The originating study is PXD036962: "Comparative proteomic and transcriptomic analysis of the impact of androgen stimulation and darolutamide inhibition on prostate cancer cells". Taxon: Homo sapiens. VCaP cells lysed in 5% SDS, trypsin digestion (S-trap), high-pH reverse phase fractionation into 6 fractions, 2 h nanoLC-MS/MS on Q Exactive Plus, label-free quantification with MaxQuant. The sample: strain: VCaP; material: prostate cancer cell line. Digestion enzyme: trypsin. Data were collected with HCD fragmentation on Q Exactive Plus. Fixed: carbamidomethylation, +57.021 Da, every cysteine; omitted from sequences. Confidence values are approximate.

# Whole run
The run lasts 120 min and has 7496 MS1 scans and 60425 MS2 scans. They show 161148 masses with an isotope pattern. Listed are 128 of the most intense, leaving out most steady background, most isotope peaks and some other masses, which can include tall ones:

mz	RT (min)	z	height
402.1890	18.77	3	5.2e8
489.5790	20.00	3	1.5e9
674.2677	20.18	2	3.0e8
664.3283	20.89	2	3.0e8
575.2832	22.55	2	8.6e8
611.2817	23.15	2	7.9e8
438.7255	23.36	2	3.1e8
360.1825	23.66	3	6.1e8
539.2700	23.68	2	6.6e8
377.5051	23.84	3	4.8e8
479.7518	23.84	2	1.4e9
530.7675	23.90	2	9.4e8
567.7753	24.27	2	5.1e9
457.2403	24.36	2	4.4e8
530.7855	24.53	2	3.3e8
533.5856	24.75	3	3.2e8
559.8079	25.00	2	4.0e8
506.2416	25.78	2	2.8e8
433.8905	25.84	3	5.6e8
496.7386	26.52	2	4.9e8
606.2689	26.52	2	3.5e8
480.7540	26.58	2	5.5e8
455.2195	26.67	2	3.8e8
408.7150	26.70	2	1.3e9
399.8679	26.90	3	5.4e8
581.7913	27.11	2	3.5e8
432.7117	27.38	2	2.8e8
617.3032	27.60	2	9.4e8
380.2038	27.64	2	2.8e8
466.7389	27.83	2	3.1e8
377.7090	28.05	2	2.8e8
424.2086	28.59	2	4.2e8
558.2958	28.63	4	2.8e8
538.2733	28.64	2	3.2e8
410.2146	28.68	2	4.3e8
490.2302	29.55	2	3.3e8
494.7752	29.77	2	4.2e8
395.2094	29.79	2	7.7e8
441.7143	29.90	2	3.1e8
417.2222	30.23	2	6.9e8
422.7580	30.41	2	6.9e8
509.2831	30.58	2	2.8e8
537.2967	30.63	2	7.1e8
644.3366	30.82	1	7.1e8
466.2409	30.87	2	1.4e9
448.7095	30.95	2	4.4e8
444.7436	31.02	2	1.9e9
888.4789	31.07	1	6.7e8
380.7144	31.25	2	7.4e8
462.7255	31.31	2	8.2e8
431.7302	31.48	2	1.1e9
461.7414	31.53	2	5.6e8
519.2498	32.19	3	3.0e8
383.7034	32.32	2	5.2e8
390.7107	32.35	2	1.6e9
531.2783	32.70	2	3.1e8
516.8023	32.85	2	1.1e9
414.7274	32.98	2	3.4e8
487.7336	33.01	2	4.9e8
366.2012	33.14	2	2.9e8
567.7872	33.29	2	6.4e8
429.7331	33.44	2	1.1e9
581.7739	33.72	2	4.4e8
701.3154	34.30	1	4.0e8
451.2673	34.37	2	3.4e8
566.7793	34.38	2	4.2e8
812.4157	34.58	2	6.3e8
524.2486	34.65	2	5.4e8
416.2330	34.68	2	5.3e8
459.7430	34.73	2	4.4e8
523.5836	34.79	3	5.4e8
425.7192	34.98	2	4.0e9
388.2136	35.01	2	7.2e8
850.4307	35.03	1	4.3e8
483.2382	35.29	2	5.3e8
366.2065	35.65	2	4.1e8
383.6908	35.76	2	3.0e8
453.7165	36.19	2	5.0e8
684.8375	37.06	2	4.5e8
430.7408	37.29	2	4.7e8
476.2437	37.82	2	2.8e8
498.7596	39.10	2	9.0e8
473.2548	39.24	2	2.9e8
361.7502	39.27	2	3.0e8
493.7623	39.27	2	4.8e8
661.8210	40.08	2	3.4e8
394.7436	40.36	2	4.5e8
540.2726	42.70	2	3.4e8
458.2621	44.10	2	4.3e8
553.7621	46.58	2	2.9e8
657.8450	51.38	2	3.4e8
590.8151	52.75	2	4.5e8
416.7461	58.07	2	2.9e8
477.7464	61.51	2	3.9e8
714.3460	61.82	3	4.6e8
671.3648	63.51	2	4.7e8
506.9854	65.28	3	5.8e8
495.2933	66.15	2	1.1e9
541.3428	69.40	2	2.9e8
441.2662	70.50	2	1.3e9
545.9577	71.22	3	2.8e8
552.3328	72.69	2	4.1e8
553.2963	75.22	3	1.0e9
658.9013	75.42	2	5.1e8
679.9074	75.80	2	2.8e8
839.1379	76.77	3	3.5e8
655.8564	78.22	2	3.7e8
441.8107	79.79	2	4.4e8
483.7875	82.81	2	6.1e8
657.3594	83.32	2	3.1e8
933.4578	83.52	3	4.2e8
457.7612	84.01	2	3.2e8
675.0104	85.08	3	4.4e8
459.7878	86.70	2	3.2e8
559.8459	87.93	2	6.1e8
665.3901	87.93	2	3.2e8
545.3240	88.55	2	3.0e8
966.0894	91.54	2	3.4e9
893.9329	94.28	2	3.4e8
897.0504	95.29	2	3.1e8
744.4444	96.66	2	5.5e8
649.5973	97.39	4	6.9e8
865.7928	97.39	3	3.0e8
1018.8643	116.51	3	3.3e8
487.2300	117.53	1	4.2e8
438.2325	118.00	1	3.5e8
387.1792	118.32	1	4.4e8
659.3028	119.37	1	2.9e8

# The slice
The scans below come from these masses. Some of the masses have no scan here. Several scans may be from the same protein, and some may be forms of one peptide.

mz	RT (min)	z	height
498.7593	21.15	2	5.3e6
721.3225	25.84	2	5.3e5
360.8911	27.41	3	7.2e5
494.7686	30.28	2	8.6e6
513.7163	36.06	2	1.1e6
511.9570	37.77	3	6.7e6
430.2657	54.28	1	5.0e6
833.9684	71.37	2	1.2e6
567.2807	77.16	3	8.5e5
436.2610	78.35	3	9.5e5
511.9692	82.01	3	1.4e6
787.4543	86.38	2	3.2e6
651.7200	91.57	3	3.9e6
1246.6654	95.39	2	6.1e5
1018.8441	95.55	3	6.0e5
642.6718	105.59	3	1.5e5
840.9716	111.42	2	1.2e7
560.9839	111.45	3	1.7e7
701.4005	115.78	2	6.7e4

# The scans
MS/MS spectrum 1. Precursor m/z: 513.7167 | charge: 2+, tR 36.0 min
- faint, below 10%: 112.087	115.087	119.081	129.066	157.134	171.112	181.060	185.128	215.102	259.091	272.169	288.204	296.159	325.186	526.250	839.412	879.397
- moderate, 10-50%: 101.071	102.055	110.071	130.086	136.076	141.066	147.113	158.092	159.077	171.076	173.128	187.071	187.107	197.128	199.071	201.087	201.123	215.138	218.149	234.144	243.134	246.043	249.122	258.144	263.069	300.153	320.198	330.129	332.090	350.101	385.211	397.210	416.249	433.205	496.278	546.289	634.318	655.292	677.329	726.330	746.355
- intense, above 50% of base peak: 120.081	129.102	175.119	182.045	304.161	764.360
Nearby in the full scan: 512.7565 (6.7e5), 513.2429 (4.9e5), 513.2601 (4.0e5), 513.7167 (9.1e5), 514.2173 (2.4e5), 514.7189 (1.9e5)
Proposed peptides: {"DM[Oxidation]SMLEER": 0.99}
Matched peaks:
- Imm-E, 102.055
- Imm-R-NH3, 112.087
- y1-NH3, 158.092
- y1, 175.119
- b2-CH4SO, 199.071
- b2, 263.069
- y2, 304.161
- b3-H2O, 332.090
- b3, 350.101
- y3, 433.205
- y4, 546.289
- y5, 677.329
- y6-H2O, 746.355
- y6, 764.360

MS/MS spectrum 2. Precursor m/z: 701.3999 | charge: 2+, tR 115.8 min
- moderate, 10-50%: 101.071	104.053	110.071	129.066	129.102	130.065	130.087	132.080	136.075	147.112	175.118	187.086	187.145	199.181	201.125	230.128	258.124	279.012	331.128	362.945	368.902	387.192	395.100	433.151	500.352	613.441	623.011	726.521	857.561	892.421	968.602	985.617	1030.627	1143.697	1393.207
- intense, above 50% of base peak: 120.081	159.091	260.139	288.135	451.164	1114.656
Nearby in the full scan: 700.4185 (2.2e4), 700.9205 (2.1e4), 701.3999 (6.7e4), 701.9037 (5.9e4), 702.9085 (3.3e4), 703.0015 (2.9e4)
Proposed peptides: {"TWEQMLLVLLR": 0.99}
Matched peaks:
- Imm-Q, 101.071
- Imm-M, 104.053
- Imm-W, 159.091
- y1, 175.118
- a2, 260.139
- b2, 288.135
- y4, 500.352
- y5, 613.441
- y6, 726.521
- y7, 857.561
- y8-NH3, 968.602
- y8, 985.617
- y9, 1114.656

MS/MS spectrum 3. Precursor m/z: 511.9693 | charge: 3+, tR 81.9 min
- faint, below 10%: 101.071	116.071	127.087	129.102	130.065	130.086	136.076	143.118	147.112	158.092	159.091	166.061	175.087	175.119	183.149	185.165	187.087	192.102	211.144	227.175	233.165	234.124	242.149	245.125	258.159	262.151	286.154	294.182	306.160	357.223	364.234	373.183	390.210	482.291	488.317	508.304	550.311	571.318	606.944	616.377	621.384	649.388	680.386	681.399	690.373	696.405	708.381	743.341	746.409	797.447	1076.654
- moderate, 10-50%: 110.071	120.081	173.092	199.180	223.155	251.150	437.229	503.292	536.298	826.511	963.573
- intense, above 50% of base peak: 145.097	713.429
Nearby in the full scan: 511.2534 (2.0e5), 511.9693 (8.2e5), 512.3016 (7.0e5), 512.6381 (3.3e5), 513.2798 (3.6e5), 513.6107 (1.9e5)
Proposed peptides: {"TAVWLHIPILQSR": 0.99}
Matched peaks:
- Imm-Q, 101.071
- Imm-H, 110.071
- a2, 145.097
- y1-NH3, 158.092
- Imm-W, 159.091
- b2, 173.092
- y1, 175.119
- internal IP-CO, 183.149
- internal IL-CO, 199.180
- internal IP, 211.144
- internal LH-CO, 223.155
- internal IL, 227.175
- internal LQ, 242.149
- y2-NH3, 245.125
- internal LH, 251.150
- internal VW-CO, 258.159
- y2, 262.151
- internal VW, 286.154
- y6^2+, 357.223
- internal LHI, 364.234
- y3-NH3, 373.183
- y3, 390.210
- internal WLH, 437.229
- y8^2+, 482.291
- y4, 503.292
- internal VWLH, 536.298
- internal WLHI, 550.311
- b5, 571.318
- y5, 616.377
- b12^2+, 680.386
- y11^2+, 681.399
- b6-H2O, 690.373
- y6-NH3, 696.405
- b6, 708.381
- y6, 713.429
- y7, 826.511
- y8, 963.573
- y9, 1076.654

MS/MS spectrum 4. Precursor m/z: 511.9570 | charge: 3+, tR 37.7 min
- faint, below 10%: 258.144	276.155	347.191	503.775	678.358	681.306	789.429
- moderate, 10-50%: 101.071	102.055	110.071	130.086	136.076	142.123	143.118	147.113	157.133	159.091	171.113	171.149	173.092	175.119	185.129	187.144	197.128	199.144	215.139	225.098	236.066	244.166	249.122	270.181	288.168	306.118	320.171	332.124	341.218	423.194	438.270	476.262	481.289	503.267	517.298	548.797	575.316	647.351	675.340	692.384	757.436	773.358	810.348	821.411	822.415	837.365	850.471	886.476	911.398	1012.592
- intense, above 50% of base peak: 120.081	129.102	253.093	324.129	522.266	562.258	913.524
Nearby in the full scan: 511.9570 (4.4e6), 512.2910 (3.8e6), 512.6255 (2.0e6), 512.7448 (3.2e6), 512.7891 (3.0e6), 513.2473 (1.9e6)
Proposed peptides: {"DHAVVVGVYRPPPK": 0.99}
Matched peaks:
- Imm-H, 110.071
- y1-H2O, 129.102
- y1-NH3, 130.086
- Imm-Y, 136.076
- y1, 147.113
- y3^2+, 171.113
- internal VV-CO, 171.149
- internal VV, 199.144
- a2, 225.098
- y2, 244.166
- b2, 253.093
- internal AVV, 270.181
- b3-H2O, 306.118
- internal YR, 320.171
- b3, 324.129
- y3, 341.218
- b4, 423.194
- y4, 438.270
- internal GVYR, 476.262
- b5, 522.266
- b10^2+, 548.797
- b7, 678.358
- y6, 757.436
- y8, 913.524
- y9, 1012.592

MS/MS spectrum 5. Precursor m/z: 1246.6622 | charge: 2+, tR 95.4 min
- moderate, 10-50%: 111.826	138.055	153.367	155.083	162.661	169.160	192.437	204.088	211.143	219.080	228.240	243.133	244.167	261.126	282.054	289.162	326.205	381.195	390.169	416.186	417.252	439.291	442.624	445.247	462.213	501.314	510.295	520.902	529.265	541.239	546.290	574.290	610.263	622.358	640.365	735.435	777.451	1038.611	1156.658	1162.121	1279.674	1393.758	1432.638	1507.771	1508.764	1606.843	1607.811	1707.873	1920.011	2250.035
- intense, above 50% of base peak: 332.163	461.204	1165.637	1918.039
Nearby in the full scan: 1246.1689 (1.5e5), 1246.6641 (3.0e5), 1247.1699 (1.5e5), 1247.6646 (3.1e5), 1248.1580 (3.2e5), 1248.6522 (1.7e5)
Proposed peptides: {"IAM[Oxidation]LEPLTVDLNPQYYLLVNR via the M+1 peak": 0.90}
Matched peaks:
- y2, 289.162
- b3, 332.163
- internal M[Oxidation]LE, 390.169
- a4, 417.252
- b4, 445.247
- internal AM[Oxidation]LE, 461.204
- y4, 501.314
- b5-CH4SO, 510.295
- b5, 574.290
- y6, 777.451
- y9, 1165.637
- y10, 1279.674
- y12, 1507.771
- y12 isotope, 1508.764
- y13, 1606.843
- y16, 1918.039

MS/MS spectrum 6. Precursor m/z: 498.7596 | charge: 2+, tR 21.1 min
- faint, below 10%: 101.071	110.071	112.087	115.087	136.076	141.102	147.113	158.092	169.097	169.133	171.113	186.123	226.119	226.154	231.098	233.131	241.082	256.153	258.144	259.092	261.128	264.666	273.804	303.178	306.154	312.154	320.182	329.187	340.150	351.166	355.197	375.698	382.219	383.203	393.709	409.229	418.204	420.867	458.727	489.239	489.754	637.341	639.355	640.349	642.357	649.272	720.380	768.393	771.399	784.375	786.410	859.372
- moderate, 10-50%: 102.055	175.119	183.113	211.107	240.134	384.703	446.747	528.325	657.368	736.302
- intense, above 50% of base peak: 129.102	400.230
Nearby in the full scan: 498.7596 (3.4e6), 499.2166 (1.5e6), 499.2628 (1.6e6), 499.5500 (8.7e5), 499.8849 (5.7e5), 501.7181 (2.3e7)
Proposed peptides: {"[Gln->pyro-Glu]-QVEEKPQR": 0.99}
Matched peaks:
- Imm-Q, 101.071
- Imm-E, 102.055
- Imm-R-NH3, 112.087
- y1-NH3, 158.092
- y1, 175.119
- a2, 183.113
- b2, 211.107
- internal PQ, 226.119
- internal KP, 226.154
- internal EE-CO, 231.098
- internal EK-H2O, 240.134
- internal EE-H2O, 241.082
- y4-NH3^2+, 256.153
- internal EK, 258.144
- internal EE, 259.092
- y4^2+, 264.666
- y2, 303.178
- a3, 312.154
- y5-H2O^2+, 320.182
- y5^2+, 329.187
- b3, 340.150
- internal EKP, 355.197
- y3-H2O, 382.219
- y3-NH3, 383.203
- y6-H2O^2+, 384.703
- y6^2+, 393.709
- y3, 400.230
- precursor-H2O^2+, 489.754
- y4, 528.325
- y5-H2O, 639.355
- y5, 657.368
- y6-H2O, 768.393
- y6, 786.410

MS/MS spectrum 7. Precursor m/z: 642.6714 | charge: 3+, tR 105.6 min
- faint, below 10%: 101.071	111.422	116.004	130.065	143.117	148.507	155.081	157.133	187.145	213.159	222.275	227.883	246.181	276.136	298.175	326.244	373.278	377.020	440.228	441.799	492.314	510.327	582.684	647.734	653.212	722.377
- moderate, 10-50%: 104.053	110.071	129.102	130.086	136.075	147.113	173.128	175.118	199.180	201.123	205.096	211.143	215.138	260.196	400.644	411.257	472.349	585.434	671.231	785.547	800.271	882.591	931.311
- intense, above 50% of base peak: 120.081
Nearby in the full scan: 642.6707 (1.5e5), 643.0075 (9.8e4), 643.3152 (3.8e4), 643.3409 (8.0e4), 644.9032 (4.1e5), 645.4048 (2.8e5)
Proposed peptides: {"FGAQNEEMLPSILVLLK plus an aluminium ion in place of three protons (+23.958 Da), site not determined": 0.90}
Matched peaks:
- Imm-Q, 101.071
- Imm-M, 104.053
- Imm-F, 120.081
- y1-H2O, 129.102
- y1-NH3, 130.086
- y1, 147.113
- internal SI-CO, 173.128
- y3^2+, 187.145
- internal SI, 201.123
- b2, 205.096
- internal LP, 211.143
- internal LV, 213.159
- y2, 260.196
- b3, 276.136
- internal LPS, 298.175
- internal ILV, 326.244
- y3, 373.278
- internal LPSI, 411.257
- y8^2+, 441.799
- y4, 472.349
- internal PSILV, 510.327
- y5, 585.434
- b6, 671.231
- y7, 785.547
- b7, 800.271
- y8, 882.591
- b8, 931.311

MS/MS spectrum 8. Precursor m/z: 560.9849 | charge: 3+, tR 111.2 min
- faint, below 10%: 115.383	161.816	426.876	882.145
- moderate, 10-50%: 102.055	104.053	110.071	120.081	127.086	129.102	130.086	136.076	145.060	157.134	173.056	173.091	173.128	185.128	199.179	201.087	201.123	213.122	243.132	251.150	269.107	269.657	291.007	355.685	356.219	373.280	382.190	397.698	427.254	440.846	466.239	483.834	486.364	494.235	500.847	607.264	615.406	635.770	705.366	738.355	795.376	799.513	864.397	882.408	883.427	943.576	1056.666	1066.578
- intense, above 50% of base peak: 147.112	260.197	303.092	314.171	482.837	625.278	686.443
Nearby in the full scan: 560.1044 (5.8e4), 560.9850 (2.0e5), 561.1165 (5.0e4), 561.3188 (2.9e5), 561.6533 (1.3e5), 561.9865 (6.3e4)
Proposed peptides: {"DGALHMIGSLAEILLK": 0.99}
Matched peaks:
- Imm-E, 102.055
- Imm-M, 104.053
- Imm-H, 110.071
- y1-H2O, 129.102
- y1-NH3, 130.086
- a2, 145.060
- y1, 147.112
- internal AL-CO, 157.134
- b2, 173.056
- internal AE-CO, 173.091
- internal SL-CO, 173.128
- internal AL, 185.128
- internal AE, 201.087
- internal SL, 201.123
- internal EI, 243.132
- internal LH, 251.150
- y2, 260.197
- internal HM, 269.107
- internal LAE, 314.171
- internal EIL, 356.219
- y3, 373.280
- internal LHM, 382.190
- internal LAEI, 427.254
- a5, 466.239
- y4, 486.364
- b5, 494.235
- b6-H2O, 607.264
- y5, 615.406
- b6, 625.278
- y6, 686.443
- b7, 738.355
- b8, 795.376
- b9-H2O, 864.397
- b9, 882.408
- y9, 943.576
- y10, 1056.666

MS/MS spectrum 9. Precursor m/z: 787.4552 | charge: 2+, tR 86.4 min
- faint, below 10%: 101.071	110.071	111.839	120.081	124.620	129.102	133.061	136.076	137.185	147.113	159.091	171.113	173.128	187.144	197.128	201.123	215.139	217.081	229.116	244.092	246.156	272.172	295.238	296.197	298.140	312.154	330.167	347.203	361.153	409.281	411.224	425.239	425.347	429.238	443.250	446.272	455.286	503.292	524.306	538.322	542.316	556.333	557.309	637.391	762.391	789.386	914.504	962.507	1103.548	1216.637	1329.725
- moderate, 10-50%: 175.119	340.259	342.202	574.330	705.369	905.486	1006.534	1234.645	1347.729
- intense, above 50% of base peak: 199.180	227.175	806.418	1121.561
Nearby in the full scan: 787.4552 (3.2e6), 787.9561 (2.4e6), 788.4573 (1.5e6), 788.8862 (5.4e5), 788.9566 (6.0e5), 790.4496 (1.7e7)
Proposed peptides: {"LLLLDTVTMQVTAR": 0.99}
Matched peaks:
- Imm-Q, 101.071
- internal TV-CO, 173.128
- y1, 175.119
- a2, 199.180
- internal TV, 201.123
- internal DT, 217.081
- b2, 227.175
- internal LD, 229.116
- y2, 246.156
- internal LDT-H2O, 312.154
- internal LDT, 330.167
- b3, 340.259
- internal LLD, 342.202
- y3, 347.203
- internal TMQ, 361.153
- internal LLDT, 443.250
- y4, 446.272
- internal LLLD, 455.286
- y5-NH3, 557.309
- y5, 574.330
- y6, 705.369
- y7-NH3, 789.386
- y7, 806.418
- y8, 905.486
- y9, 1006.534
- y10-H2O, 1103.548
- y10, 1121.561
- y11-H2O, 1216.637
- y11, 1234.645
- y12-H2O, 1329.725
- y12, 1347.729

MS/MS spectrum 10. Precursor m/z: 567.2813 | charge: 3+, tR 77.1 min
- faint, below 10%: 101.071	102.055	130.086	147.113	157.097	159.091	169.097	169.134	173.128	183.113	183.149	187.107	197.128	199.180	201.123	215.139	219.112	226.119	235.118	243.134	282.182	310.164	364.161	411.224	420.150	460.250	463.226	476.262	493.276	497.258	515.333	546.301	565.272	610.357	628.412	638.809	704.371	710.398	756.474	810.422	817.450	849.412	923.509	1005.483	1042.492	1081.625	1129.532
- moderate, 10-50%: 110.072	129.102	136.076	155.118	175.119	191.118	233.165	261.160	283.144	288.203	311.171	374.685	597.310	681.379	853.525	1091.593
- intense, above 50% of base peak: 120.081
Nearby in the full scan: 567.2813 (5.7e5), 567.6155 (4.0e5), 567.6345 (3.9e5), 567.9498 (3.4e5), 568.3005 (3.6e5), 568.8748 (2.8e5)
Proposed peptides: {"FLYFSNW[Dioxidation]LHGDLR": 0.85}
Matched peaks:
- Imm-H, 110.072
- Imm-F, 120.081
- Imm-Y, 136.076
- Imm-W, 159.091
- y1, 175.119
- a2, 233.165
- b2, 261.160
- y2, 288.203
- internal SNW[Dioxidation], 420.150
- y4, 460.250
- y9^2+, 565.272
- y5, 597.310
- y10^2+, 638.809
- y6, 710.398
- y9, 1129.532

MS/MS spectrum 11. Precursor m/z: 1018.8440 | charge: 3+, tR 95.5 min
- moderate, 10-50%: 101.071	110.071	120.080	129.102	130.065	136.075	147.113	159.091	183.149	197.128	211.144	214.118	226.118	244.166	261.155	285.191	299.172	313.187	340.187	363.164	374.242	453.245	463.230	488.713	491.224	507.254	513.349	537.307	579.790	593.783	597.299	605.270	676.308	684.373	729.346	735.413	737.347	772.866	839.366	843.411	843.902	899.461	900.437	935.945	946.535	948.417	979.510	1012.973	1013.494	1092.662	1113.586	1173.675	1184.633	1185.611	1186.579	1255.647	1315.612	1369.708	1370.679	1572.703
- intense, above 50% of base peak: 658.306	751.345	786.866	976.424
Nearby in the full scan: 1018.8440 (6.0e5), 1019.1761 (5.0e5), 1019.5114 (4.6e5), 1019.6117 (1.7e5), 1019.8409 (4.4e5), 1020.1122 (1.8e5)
Proposed peptides: {"[Gln->pyro-Glu]-QLEHNAYHPIEWAINAATLSQFYINK": 0.99}
Matched peaks:
- Imm-Q, 101.071
- Imm-H, 110.071
- Imm-F, 120.080
- y1-H2O, 129.102
- Imm-Y, 136.075
- y1, 147.113
- Imm-W, 159.091
- internal PI-CO, 183.149
- a2, 197.128
- internal PI, 211.144
- y2, 261.155
- internal AIN, 299.172
- internal PIE, 340.187
- internal SQF, 363.164
- y3, 374.242
- a4, 463.230
- b8^2+, 488.713
- b4, 491.224
- y4, 537.307
- b10^2+, 593.783
- internal PIEWA, 597.299
- b5, 605.270
- b11^2+, 658.306
- b6, 676.308
- y5, 684.373
- b12^2+, 751.345
- b13^2+, 786.866
- b7, 839.366
- b14^2+, 843.411
- y7, 899.461
- b15^2+, 900.437
- b16^2+, 935.945
- b8, 976.424
- b18-H2O^2+, 1012.973
- b18-NH3^2+, 1013.494
- y9, 1113.586
- y10, 1184.633
- b10, 1186.579
- y11, 1255.647
- b11, 1315.612
- y12, 1369.708
- b13, 1572.703

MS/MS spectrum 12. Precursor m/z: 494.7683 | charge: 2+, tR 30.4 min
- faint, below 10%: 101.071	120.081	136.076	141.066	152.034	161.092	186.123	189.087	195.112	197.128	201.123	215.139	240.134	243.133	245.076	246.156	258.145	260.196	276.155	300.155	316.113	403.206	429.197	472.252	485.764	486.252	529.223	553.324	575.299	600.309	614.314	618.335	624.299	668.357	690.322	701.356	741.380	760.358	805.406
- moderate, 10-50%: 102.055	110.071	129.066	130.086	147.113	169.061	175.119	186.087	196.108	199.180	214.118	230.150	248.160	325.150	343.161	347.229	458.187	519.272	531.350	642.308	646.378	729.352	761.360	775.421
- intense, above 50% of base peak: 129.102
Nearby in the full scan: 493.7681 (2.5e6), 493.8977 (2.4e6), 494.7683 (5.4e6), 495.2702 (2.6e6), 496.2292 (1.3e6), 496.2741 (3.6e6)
Proposed peptides: {"[Formyl]-GKEDALVTK": 0.85}
Matched peaks:
- Imm-E, 102.055
- y1-H2O, 129.102
- y1-NH3, 130.086
- y1, 147.113
- a2, 186.123
- b2-H2O, 196.108
- internal VT, 201.123
- b2, 214.118
- y2-H2O, 230.150
- internal KE-H2O, 240.134
- internal ED, 245.076
- y2, 248.160
- internal KE, 258.145
- internal DAL, 300.155
- internal EDA, 316.113
- b3-H2O, 325.150
- b3, 343.161
- y3, 347.229
- internal EDAL, 429.197
- b4, 458.187
- precursor-H2O^2+, 485.764
- precursor-NH3^2+, 486.252
- b5, 529.223
- y5, 531.350
- a6, 614.314
- b6-H2O, 624.299
- b6, 642.308
- y6, 646.378
- b7, 741.380
- y7, 775.421

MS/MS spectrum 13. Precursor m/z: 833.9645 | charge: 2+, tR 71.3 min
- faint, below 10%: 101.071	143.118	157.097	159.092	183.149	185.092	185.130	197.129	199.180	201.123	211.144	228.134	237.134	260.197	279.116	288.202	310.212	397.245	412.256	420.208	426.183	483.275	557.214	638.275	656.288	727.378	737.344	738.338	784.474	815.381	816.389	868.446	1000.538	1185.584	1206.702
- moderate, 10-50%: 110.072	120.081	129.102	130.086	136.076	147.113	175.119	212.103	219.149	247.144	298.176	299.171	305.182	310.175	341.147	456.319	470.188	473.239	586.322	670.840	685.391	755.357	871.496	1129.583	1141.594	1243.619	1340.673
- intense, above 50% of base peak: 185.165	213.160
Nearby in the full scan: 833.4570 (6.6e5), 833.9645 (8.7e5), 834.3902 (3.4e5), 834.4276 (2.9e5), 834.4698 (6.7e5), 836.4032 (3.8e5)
Proposed peptides: {"IVIPNEESVVIYYK via the M+1 peak": 0.90}
Matched peaks:
- y1-H2O, 129.102
- y1-NH3, 130.086
- Imm-Y, 136.076
- y1, 147.113
- internal IP-CO, 183.149
- a2, 185.165
- internal IP, 211.144
- internal PN, 212.103
- b2, 213.160
- y2, 310.175
- internal VIP, 310.212
- internal PNE, 341.147
- internal PNEE, 470.188
- y3, 473.239
- y4, 586.322
- internal PNEESV, 656.288
- y11^2+, 670.840
- y5, 685.391
- y12^2+, 727.378
- y7, 871.496
- y8, 1000.538
- y9, 1129.583
- y10, 1243.619
- y11, 1340.673

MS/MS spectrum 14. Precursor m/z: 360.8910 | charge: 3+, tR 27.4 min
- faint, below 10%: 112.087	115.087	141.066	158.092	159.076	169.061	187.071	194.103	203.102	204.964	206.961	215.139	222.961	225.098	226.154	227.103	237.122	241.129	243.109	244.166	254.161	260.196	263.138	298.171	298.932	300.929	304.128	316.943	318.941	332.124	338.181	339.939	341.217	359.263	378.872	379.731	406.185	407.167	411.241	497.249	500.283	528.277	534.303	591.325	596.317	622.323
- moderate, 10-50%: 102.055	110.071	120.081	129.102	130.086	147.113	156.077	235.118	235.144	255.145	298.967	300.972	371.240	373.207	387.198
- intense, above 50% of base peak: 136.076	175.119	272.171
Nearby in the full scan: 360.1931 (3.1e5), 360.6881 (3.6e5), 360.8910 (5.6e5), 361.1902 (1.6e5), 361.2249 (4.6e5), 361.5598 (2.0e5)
Proposed peptides: {"PKPHYVVIK": 0.60}
Matched peaks:
- Imm-H, 110.071
- y1-H2O, 129.102
- y1-NH3, 130.086
- Imm-Y, 136.076
- y1, 147.113
- b2, 226.154
- y2, 260.196
- y3, 359.263
- y6^2+, 379.731
- b7^2+, 411.241
- internal PHYV, 497.249
- internal PHYVV, 596.317

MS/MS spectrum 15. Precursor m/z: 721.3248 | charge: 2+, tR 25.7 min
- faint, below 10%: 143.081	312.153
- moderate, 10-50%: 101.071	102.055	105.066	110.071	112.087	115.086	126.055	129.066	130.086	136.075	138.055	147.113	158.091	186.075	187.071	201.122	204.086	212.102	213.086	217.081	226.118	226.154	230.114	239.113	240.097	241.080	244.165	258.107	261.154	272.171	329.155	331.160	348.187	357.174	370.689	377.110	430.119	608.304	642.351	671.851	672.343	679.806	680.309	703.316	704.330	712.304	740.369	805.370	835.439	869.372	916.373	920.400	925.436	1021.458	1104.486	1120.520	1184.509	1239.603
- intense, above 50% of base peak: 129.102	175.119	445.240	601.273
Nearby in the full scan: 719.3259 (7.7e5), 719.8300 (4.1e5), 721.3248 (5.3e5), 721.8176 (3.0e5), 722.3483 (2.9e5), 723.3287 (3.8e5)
Proposed peptides: {"QEVTDM[Oxidation]NYPSNK": 0.90}
Matched peaks:
- a1, 101.071
- Imm-E, 102.055
- y1-H2O, 129.102
- y1-NH3, 130.086
- Imm-Y, 136.075
- y1, 147.113
- a2, 230.114
- b2-H2O, 240.097
- b2-NH3, 241.080
- b2, 258.107
- y2, 261.154
- y3-NH3, 331.160
- y3, 348.187
- b3, 357.174
- internal DM[Oxidation]N, 377.110
- y4, 445.240
- y5, 608.304
- y6-H2O, 704.330
- precursor-H2O^2+, 712.304
- y7, 869.372
- y8-CH4SO, 920.400
- y9-CH4SO, 1021.458
- y10-CH4SO, 1120.520
- y10, 1184.509

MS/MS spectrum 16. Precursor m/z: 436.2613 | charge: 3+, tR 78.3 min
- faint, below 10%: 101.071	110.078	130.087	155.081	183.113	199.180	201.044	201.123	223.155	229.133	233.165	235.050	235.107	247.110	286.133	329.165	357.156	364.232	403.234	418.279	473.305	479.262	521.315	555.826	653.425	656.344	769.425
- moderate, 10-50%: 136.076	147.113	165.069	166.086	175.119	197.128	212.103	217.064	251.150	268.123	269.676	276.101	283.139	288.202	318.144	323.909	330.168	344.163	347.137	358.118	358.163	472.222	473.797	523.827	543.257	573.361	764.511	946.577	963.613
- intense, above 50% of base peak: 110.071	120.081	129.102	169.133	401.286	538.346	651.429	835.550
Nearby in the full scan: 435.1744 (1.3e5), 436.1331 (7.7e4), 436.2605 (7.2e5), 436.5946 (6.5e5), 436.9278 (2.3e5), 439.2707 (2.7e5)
Proposed peptides: {"PVM[Oxidation]QALLHIIR": 0.99}
Matched peaks:
- Imm-Q, 101.071
- Imm-H, 110.071
- a2, 169.133
- y1, 175.119
- b2, 197.128
- internal LH-CO, 223.155
- internal VM[Oxidation], 247.110
- internal LH, 251.150
- y4^2+, 269.676
- internal M[Oxidation]Q, 276.101
- y2, 288.202
- b3, 344.163
- internal M[Oxidation]QA, 347.137
- internal LLH, 364.232
- y3, 401.286
- y7^2+, 418.279
- b4, 472.222
- y8-NH3^2+, 473.797
- b5-CH4SO, 479.262
- y4-NH3, 521.315
- y9-CH4SO^2+, 523.827
- y4, 538.346
- b5, 543.257
- y9^2+, 555.826
- y5, 651.429
- b6, 656.344
- y6, 764.511
- b7, 769.425
- y7, 835.550
- y8-NH3, 946.577
- y8, 963.613

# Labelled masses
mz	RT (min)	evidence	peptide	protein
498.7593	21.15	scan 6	[Gln->pyro-Glu]-QVEEKPQR	CKAP5
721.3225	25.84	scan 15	QEVTDM[Oxidation]NYPSNK	SIRT1
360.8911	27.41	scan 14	PKPHYVVIK (uncertain)	RALGAPA1, if the peptide is right
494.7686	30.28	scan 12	[Formyl]-GKEDALVTK	FBL
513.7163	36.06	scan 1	DM[Oxidation]SMLEER	CKAP5
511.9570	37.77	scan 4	DHAVVVGVYRPPPK	FBL
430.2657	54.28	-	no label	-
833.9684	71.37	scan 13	IVIPNEESVVIYYK via the M+1 peak	MTREX
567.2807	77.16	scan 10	FLYFSNW[Dioxidation]LHGDLR	SELENBP1
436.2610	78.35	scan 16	PVM[Oxidation]QALLHIIR	IPO7
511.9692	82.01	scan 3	TAVWLHIPILQSR	NUDT6
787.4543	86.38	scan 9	LLLLDTVTMQVTAR	COPG1
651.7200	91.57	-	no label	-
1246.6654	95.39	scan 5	IAM[Oxidation]LEPLTVDLNPQYYLLVNR via the M+1 peak	KIFBP
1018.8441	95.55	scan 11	[Gln->pyro-Glu]-QLEHNAYHPIEWAINAATLSQFYINK	KIFBP
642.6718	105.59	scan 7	FGAQNEEMLPSILVLLK plus an aluminium ion in place of three protons (+23.958 Da), site not determined	COPG1
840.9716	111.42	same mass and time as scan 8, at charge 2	DGALHMIGSLAEILLK	IPO7
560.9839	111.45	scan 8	DGALHMIGSLAEILLK	IPO7
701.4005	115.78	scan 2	TWEQMLLVLLR	RALGAPA1

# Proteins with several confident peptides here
- Scans 1 and 6: 2 peptides of Cytoskeleton-associated protein 5 (CKAP5, Q14008). These scans cover residues 1412-1419 and 1434-1441 of its 2032 residues.
- Scans 4 and 12: 2 peptides of rRNA 2'-O-methyltransferase fibrillarin (FBL, P22087). These scans cover residues 101-109 and 305-318 of its 321 residues.
- Scans 5 and 11: 2 peptides of KIF-binding protein (KIFBP, Q96EK5). These scans cover residues 238-263 and 451-471 of its 621 residues.
- Scans 7 and 9: 2 peptides of Coatomer subunit gamma-1 (COPG1, Q9Y678). These scans cover residues 498-514 and 846-859 of its 874 residues.
- Scans 8 and 16: 2 peptides of Importin-7 (IPO7, O95373). These scans cover residues 430-445 and 541-551 of its 1038 residues.